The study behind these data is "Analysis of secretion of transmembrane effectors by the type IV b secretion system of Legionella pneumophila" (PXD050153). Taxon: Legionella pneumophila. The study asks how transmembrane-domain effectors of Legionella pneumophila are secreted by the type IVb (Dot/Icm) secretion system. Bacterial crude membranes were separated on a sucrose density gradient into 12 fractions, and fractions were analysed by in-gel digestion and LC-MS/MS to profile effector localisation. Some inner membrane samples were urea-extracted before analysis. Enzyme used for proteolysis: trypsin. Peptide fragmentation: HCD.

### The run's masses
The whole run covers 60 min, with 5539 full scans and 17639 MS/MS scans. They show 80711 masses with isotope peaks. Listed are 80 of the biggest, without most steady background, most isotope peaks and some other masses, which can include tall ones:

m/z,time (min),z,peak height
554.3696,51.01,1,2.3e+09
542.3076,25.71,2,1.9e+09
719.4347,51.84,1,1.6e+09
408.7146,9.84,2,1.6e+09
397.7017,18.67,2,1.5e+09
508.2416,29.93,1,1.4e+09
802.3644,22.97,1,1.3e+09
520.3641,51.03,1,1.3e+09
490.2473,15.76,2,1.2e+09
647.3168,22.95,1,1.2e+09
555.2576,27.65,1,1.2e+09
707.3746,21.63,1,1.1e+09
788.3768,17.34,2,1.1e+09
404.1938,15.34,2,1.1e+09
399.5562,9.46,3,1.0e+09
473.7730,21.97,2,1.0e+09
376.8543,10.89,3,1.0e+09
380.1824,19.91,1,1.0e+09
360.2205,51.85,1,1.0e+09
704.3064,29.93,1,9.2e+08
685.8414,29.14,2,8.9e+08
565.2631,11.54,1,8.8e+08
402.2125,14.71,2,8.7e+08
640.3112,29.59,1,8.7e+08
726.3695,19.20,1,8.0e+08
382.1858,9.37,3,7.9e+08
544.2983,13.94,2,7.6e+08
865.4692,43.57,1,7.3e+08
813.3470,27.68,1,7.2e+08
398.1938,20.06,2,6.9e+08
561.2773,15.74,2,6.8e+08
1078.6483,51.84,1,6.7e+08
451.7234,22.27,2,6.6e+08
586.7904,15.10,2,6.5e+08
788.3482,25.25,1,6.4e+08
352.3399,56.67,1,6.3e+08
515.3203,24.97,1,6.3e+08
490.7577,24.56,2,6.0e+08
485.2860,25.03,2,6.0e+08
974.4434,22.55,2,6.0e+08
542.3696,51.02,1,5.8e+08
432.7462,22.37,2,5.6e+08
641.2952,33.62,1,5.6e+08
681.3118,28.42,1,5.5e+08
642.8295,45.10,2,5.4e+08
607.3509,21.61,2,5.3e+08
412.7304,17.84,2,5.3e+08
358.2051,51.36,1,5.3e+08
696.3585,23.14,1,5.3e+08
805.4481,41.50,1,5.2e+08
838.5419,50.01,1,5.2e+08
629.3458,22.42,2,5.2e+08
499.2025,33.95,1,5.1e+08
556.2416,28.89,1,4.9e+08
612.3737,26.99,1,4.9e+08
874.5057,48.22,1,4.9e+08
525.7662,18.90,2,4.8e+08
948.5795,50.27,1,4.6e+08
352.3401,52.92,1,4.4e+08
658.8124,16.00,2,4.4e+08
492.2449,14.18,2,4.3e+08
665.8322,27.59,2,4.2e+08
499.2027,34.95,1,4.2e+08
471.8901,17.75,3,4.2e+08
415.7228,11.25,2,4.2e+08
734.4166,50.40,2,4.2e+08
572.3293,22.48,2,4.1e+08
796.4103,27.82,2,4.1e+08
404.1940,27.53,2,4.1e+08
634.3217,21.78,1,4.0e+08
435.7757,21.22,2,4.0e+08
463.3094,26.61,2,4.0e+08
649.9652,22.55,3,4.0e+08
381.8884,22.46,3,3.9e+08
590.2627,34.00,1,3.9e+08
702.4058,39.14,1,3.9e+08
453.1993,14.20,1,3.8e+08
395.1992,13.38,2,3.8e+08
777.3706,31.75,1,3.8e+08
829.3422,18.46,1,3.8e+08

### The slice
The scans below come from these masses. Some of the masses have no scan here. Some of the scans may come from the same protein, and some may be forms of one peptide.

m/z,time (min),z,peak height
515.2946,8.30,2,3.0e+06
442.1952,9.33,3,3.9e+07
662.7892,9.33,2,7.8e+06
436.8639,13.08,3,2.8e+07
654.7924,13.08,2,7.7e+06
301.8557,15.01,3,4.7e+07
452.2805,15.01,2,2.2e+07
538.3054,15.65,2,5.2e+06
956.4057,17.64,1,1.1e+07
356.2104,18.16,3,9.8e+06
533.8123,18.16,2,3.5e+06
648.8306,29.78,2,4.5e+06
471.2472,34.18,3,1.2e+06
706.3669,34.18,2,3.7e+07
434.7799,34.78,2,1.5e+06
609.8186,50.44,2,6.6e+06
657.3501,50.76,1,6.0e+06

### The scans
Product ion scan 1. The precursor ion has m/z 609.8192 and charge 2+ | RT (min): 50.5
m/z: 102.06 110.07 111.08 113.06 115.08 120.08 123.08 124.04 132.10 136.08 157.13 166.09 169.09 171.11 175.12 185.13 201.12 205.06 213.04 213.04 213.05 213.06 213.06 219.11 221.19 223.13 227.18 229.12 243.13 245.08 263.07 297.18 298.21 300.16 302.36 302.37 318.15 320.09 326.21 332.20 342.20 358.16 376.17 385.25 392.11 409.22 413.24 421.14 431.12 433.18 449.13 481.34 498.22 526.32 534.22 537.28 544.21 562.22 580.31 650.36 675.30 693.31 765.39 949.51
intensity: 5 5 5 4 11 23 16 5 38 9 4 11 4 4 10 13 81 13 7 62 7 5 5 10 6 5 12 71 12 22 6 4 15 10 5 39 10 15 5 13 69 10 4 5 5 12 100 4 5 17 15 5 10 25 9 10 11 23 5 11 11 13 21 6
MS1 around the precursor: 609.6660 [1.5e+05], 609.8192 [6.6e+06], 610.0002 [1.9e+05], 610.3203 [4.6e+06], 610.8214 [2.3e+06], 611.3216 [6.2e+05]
Shortlist:
* DIIAILGM[+15.9949]DEL (firm, 99%)
Labelled peaks:
- 413.24: b4
- 201.12: a2
- 229.12: b2
- 342.20: b3
- 132.10: y1
- 526.32: b5
- 562.22: y5-H2O
- 245.08: DE internal
- 433.18: LGM[+15.9949]D internal
- 449.13: GM[+15.9949]DE internal
- 298.21: IIA internal
- 320.09: GM[+15.9949]D internal
- 185.13: IA internal
- 693.31: y6
- 205.06: GM[+15.9949] internal
- 227.18: II internal
- 243.13: y2-H2O
- 675.30: y6-H2O
- 358.16: y3-H2O
- 318.15: LGM[+15.9949] internal
- 263.07: M[+15.9949]D internal
- 392.11: M[+15.9949]DE internal
- 385.25: a4
- 102.06: immonium E
- 376.17: y3
- 157.13: IA-CO internal
- 171.11: LG internal

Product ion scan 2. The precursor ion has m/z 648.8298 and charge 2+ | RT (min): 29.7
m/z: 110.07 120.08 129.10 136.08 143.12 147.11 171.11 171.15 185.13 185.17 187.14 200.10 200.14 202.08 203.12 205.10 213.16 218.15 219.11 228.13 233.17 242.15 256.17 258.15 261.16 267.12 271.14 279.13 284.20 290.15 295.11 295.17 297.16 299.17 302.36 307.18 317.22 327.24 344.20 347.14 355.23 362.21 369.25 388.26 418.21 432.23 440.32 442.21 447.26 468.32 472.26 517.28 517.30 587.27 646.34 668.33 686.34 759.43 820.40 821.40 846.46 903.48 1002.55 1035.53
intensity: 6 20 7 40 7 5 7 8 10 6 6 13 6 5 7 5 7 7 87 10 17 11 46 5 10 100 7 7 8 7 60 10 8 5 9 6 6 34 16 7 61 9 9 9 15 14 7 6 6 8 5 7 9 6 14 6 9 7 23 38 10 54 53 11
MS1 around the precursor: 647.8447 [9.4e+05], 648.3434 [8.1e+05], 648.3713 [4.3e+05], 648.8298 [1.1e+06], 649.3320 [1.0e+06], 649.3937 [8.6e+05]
Shortlist:
* YMVGSIEEAVAK (firm, 99%)
Labelled peaks:
- 267.12: a2
- 295.11: b2
- 903.48: y9
- 1002.55: y10
- 136.08: immonium Y
- 646.34: y6
- 242.15: AVA internal
- 846.46: y8
- 388.26: y4
- 517.30: y5
- 129.10: y1-H2O
- 218.15: y2
- 759.43: y7
- 317.22: y3
- 200.14: y2-H2O
- 147.11: y1
- 258.15: GSI internal

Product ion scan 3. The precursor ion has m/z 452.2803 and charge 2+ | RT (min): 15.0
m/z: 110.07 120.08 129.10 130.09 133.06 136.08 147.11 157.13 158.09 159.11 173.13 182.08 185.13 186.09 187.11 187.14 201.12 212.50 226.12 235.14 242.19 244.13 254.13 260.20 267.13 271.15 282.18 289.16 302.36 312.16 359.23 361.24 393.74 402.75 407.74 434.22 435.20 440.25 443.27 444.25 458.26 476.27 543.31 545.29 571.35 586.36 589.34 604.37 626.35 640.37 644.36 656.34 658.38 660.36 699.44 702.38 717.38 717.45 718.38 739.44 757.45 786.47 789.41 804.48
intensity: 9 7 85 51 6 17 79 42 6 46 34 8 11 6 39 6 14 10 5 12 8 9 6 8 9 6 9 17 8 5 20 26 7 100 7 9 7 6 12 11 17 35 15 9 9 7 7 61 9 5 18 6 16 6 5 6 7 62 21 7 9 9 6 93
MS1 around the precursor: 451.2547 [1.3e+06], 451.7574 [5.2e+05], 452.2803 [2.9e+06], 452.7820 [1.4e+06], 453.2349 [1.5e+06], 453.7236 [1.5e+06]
Shortlist:
* VSLKDTIK (firm, 99%)
Labelled peaks:
- 402.75: y7^2
- 804.48: y7
- 129.10: y1-H2O
- 147.11: y1
- 717.45: y6
- 604.37: y5
- 130.09: y1-NH3
- 159.11: a2
- 187.11: b2
- 476.27: y4
- 173.13: SL-CO internal
- 361.24: y3
- 359.23: y6^2
- 644.36: b6
- 458.26: y4-H2O
- 543.31: b5
- 201.12: SL internal
- 443.27: precursor-H2O^2
- 444.25: SLKD internal
- 757.45: b7
- 626.35: b6-H2O
- 786.47: y7-H2O
- 244.13: KD internal
- 282.18: b3-H2O
- 260.20: y2
- 242.19: y2-H2O
- 739.44: b7-H2O
- 586.36: y5-H2O
- 393.74: y7-H2O^2
- 699.44: y6-H2O

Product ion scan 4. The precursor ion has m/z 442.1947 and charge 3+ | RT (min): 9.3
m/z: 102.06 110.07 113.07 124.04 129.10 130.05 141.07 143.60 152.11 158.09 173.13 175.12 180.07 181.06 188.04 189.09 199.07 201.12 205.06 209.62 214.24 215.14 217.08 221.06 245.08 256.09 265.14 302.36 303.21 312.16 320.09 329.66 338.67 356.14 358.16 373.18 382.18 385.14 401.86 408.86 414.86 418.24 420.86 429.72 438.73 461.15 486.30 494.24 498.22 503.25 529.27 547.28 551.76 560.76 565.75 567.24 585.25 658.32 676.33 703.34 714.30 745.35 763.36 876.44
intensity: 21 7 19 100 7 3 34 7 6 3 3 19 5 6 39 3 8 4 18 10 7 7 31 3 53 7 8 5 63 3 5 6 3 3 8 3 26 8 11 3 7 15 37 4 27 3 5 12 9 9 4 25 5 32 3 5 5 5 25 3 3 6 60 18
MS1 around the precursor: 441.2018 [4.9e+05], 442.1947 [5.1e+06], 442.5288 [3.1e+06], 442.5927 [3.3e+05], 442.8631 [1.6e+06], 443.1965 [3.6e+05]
Shortlist:
* GM[+15.9949]DELSEEDKR (firm, 99%)
Labelled peaks:
- 303.21: y2
- 763.36: y6
- 245.08: DE internal
- 420.86: precursor-CH4SO^3
- 141.07: b2-CH4SO
- 560.76: y9^2
- 217.08: SE internal
- 438.73: y7^2
- 382.18: y6^2
- 676.33: y5
- 547.28: y4
- 102.06: immonium E
- 175.12: y1
- 205.06: b2
- 876.44: y7
- 418.24: y3
- 494.24: y8-H2O^2
- 209.62: y3^2
- 503.25: y8^2
- 498.22: b5-CH4SO
- 265.14: y4-H2O^2
- 358.16: DEL internal
- 199.07: SE-H2O internal
- 385.14: b4-CH4SO
- 256.09: b3-CH4SO
- 143.60: y2-NH3^2
- 152.11: y2^2
- 329.66: y5-H2O^2
- 745.35: y6-H2O
- 320.09: b3
- 551.76: y9-H2O^2
- 585.25: b6-CH4SO
- 658.32: y5-H2O
- 429.72: y7-H2O^2
- 529.27: y4-H2O
- 201.12: LS internal
- 173.13: LS-CO internal
- 189.09: SE-CO internal
- 714.30: b7-CH4SO
- 158.09: y1-NH3
- 373.18: y6-H2O^2
- 338.67: y5^2
- 461.15: SEED internal

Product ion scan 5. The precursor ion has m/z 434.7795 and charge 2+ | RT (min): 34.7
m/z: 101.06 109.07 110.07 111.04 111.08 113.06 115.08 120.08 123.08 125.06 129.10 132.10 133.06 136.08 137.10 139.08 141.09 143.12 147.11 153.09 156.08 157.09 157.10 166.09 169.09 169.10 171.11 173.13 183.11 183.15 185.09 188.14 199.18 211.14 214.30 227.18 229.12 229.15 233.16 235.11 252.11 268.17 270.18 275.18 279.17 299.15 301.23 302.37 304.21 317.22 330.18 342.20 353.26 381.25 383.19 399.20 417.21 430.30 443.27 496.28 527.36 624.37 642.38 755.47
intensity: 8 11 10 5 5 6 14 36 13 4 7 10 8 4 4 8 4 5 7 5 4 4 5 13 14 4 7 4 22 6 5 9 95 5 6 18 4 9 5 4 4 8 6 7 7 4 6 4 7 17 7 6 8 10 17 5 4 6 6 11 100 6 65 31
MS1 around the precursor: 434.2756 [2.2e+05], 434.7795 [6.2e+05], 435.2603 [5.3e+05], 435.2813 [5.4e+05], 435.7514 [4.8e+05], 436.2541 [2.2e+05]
Shortlist:
* LLDPLGIK (firm, 99%)
Labelled peaks:
- 527.36: y5
- 199.18: a2
- 642.38: y6
- 755.47: y7
- 227.18: b2
- 317.22: y3
- 383.19: DPLG internal
- 381.25: PLGI internal
- 268.17: PLG internal
- 171.11: LG internal
- 129.10: y1-H2O
- 147.11: y1
- 624.37: y6-H2O
- 183.15: PL-CO internal
- 342.20: b3
- 430.30: y4
- 143.12: LG-CO internal
- 211.14: PL internal
- 229.12: LD internal

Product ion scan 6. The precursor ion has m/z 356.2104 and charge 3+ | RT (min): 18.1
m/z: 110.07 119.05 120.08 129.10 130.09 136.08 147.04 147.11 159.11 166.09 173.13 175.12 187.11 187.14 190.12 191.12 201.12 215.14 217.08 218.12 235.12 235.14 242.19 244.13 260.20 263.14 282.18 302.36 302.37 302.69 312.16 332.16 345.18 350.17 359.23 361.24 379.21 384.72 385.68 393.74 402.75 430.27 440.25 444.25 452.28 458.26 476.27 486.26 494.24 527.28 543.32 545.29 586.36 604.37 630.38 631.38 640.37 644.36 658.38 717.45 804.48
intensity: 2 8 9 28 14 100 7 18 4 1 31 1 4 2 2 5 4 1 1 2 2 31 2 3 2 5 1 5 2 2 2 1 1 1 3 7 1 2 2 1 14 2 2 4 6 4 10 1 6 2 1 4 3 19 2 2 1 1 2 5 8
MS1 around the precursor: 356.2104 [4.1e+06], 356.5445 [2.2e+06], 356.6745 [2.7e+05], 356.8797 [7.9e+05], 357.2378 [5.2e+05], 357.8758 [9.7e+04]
Relative to scan 3, this peptide measures about 163.06 Da heavier. Recurring here: that scan's y2, y3, y4, y5, y6, y6^2, y7 and y7^2. Shifted by that mass: that scan's b2 to 350.17 (b3 here).
Shortlist:
* YVSLKDTIK (firm, 99%)
Labelled peaks:
- 136.08: immonium Y
- 235.14: a2
- 173.13: SL-CO internal
- 129.10: y1-H2O
- 604.37: y5
- 147.11: y1
- 130.09: y1-NH3
- 402.75: y7^2
- 476.27: y4
- 804.48: y7
- 361.24: y3
- 452.28: y8^2
- 717.45: y6
- 263.14: b2
- 187.11: VS internal
- 201.12: SL internal
- 444.25: SLKD internal
- 458.26: y4-H2O
- 159.11: VS-CO internal
- 359.23: y6^2
- 244.13: KD internal
- 586.36: y5-H2O
- 260.20: y2
- 302.69: y5^2
- 187.14: TI-CO internal
- 242.19: y2-H2O
- 393.74: y7-H2O^2
- 215.14: TI internal
- 217.08: DT internal
- 350.17: b3
- 332.16: b3-H2O
- 345.18: b6-NH3^2

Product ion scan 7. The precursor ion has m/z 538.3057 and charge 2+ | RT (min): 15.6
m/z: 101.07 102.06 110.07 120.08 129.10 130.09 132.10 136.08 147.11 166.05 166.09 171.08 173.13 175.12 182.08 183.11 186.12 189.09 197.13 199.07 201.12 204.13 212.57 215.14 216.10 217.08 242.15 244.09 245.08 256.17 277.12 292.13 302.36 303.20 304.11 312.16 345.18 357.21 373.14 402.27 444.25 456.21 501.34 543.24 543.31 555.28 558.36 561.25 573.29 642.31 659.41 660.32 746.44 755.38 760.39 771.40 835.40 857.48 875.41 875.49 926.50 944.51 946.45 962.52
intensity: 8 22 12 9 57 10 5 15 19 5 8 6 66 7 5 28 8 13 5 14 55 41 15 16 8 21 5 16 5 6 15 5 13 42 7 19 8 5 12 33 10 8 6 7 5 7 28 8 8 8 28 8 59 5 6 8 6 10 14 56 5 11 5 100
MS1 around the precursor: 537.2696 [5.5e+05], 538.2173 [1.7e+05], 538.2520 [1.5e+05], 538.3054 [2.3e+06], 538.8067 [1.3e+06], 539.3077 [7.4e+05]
Shortlist:
* ISESTGVVVGK (firm, 99%)
Labelled peaks:
- 962.52: y10
- 173.13: a2
- 746.44: y8
- 129.10: y1-H2O
- 875.49: y9
- 201.12: b2
- 303.20: y3
- 204.13: y2
- 402.27: y4
- 558.36: y6
- 183.11: b2-H2O
- 659.41: y7
- 102.06: immonium E
- 217.08: SE internal
- 312.16: b3-H2O
- 147.11: y1
- 199.07: SE-H2O internal
- 189.09: ST internal
- 944.51: y10-H2O
- 130.09: y1-NH3
- 857.48: y9-H2O
- 186.12: y2-H2O
- 345.18: STGV internal
- 304.11: SES internal
- 256.17: GVV internal
- 501.34: y5
- 171.08: ST-H2O internal
- 357.21: TGVV internal

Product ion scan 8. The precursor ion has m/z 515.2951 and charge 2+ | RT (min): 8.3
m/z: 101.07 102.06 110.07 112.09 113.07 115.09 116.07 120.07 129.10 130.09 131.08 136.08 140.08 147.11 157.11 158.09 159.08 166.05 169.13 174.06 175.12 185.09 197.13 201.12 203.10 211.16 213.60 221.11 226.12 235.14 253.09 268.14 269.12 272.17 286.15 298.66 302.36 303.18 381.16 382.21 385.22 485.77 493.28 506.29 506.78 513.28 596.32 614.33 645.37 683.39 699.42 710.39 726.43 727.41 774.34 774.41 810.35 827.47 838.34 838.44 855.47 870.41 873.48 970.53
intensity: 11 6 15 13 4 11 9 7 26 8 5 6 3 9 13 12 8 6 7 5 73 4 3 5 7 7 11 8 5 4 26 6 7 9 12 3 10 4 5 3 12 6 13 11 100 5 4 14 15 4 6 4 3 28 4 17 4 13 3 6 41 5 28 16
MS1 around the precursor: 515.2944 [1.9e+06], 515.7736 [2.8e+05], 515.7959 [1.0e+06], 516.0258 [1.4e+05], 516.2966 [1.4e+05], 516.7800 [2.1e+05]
Shortlist:
* RVQ[+0.9840]QTLQR (firm, 99%)
Labelled peaks:
- 506.78: precursor-NH3^2
- 175.12: y1
- 855.47: b7
- 727.41: b6
- 873.48: y7
- 774.41: y6
- 645.37: y5
- 614.33: b5
- 827.47: a7
- 157.11: y1-H2O
- 112.09: immonium R-NH3
- 385.22: b3
- 286.15: y2-NH3
- 158.09: y1-NH3
- 506.29: precursor-H2O^2
- 101.07: immonium Q
- 699.42: a6
- 838.44: b7-NH3
- 513.28: b4
- 596.32: b5-H2O
- 303.18: y2
- 710.39: b6-NH3
- 298.66: b5-H2O^2

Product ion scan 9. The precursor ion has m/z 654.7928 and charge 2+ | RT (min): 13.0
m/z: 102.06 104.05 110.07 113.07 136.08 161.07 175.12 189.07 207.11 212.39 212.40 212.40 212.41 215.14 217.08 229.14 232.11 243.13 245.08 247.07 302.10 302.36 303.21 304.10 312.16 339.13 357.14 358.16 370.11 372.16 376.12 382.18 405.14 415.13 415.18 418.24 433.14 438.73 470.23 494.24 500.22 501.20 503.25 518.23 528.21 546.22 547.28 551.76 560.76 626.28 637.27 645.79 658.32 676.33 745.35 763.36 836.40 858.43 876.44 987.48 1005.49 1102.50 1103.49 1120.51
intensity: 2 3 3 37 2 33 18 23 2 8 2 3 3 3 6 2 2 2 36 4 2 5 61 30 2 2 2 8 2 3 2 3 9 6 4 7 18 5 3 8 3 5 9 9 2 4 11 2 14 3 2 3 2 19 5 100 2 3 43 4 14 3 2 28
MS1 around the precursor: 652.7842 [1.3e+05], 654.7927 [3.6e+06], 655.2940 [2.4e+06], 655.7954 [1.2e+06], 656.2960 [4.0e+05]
Relative to scan 4, this peptide measures about 15.99 Da lighter. Recurring here: scan 4's y4, y5, y6, y6^2, y7, y7^2, y8^2 and y9^2. Moved by the same mass: scan 4's b2 to 189.07, b3 to 304.10.
Shortlist:
* GMDELSEEDKR (firm, 99%)
Labelled peaks:
- 763.36: y6
- 303.21: y2
- 876.44: y7
- 245.08: DE internal
- 161.07: a2
- 304.10: b3
- 1120.51: y9
- 189.07: b2
- 676.33: y5
- 175.12: y1
- 433.14: b4
- 560.76: y9^2
- 1005.49: y8
- 547.28: y4
- 405.14: a4
- 503.25: y8^2
- 518.23: a5
- 358.16: DEL internal
- 494.24: y8-H2O^2
- 418.24: y3
- 217.08: SE internal
- 415.13: b4-H2O
- 745.35: y6-H2O
- 438.73: y7^2
- 247.07: MD internal
- 546.22: b5
- 987.48: y8-H2O
- 626.28: y10^2
- 1102.50: y9-H2O
- 858.43: y7-H2O
- 215.14: EL-CO internal
- 645.79: precursor-H2O^2
- 104.05: immonium M
- 382.18: y6^2
- 528.21: b5-H2O
- 1103.49: y9-NH3
- 551.76: y9-H2O^2
- 376.12: MDE internal
- 102.06: immonium E
- 658.32: y5-H2O
- 243.13: EL internal

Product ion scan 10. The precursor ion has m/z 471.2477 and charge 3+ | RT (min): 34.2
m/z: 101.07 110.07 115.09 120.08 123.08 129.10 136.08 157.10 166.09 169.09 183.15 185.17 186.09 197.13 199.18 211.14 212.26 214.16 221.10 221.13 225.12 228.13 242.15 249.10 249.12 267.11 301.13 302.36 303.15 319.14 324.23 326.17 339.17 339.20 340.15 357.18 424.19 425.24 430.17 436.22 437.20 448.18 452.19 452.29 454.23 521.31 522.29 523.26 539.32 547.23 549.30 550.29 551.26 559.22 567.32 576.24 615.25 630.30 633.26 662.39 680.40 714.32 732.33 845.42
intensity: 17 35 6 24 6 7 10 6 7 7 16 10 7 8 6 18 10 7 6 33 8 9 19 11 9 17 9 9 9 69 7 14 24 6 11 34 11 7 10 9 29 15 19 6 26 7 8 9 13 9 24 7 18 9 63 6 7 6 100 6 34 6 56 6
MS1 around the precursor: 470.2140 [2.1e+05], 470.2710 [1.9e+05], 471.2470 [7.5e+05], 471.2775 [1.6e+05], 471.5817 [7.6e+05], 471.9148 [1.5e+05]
Shortlist:
* QLDPLIVGQEHY (firm, 99%)
Labelled peaks:
- 633.26: y5
- 319.14: y2
- 567.32: b5
- 732.33: y6
- 110.07: immonium H
- 680.40: b6
- 357.18: b3
- 437.20: b4-NH3
- 454.23: b4
- 339.17: b3-H2O
- 549.30: b5-H2O
- 242.15: b2
- 452.19: GQEH internal
- 211.14: PL internal
- 267.11: EH internal
- 101.07: a1
- 183.15: PL-CO internal
- 448.18: y3
- 326.17: LDP internal
- 539.32: a5
- 249.10: EH-H2O internal
- 340.15: b3-NH3
- 136.08: immonium Y
- 430.17: y3-H2O
- 301.13: y2-H2O
- 436.22: b4-H2O
- 559.22: y4-NH3
- 225.12: b2-NH3
- 186.09: GQ internal
- 214.16: a2
- 550.29: b5-NH3
- 615.25: y5-H2O
- 324.23: PLI internal
- 129.10: VG-CO internal
- 662.39: b6-H2O
- 576.24: y4
- 845.42: y7
- 157.10: VG internal
- 714.32: y6-H2O

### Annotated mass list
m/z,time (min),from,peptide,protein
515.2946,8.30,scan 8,RVQ[+0.9840]QTLQR,atpD
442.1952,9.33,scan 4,GM[+15.9949]DELSEEDKR,atpD
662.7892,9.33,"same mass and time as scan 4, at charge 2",GM[+15.9949]DELSEEDKR,atpD
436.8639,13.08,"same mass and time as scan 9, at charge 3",GMDELSEEDKR,atpD
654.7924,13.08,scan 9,GMDELSEEDKR,atpD
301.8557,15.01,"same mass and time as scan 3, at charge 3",VSLKDTIK,atpD
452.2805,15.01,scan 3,VSLKDTIK,atpD
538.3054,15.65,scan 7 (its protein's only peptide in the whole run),ISESTGVVVGK,DUF490 domain-containing protein (A0AAN5T1K8) (rests on one peptide)
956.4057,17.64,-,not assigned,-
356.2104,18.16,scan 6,YVSLKDTIK,atpD
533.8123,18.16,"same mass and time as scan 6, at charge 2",YVSLKDTIK,atpD
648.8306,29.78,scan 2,YMVGSIEEAVAK,atpD
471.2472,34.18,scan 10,QLDPLIVGQEHY,atpD
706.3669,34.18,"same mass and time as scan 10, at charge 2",QLDPLIVGQEHY,atpD
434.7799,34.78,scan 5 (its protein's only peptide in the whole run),LLDPLGIK,Uncharacterized protein (A0AAN5T179) (rests on one peptide)
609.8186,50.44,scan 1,DIIAILGM[+15.9949]DEL,atpD
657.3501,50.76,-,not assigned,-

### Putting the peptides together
- Scans 1, 2, 3, 4, 6, 8, 9 and 10: 7 peptides of ATP synthase subunit beta (atpD, Q5ZRA1). These scans cover residues 342-353, 358-365, 371-387, 416-424 and 443-454 of its 458 residues.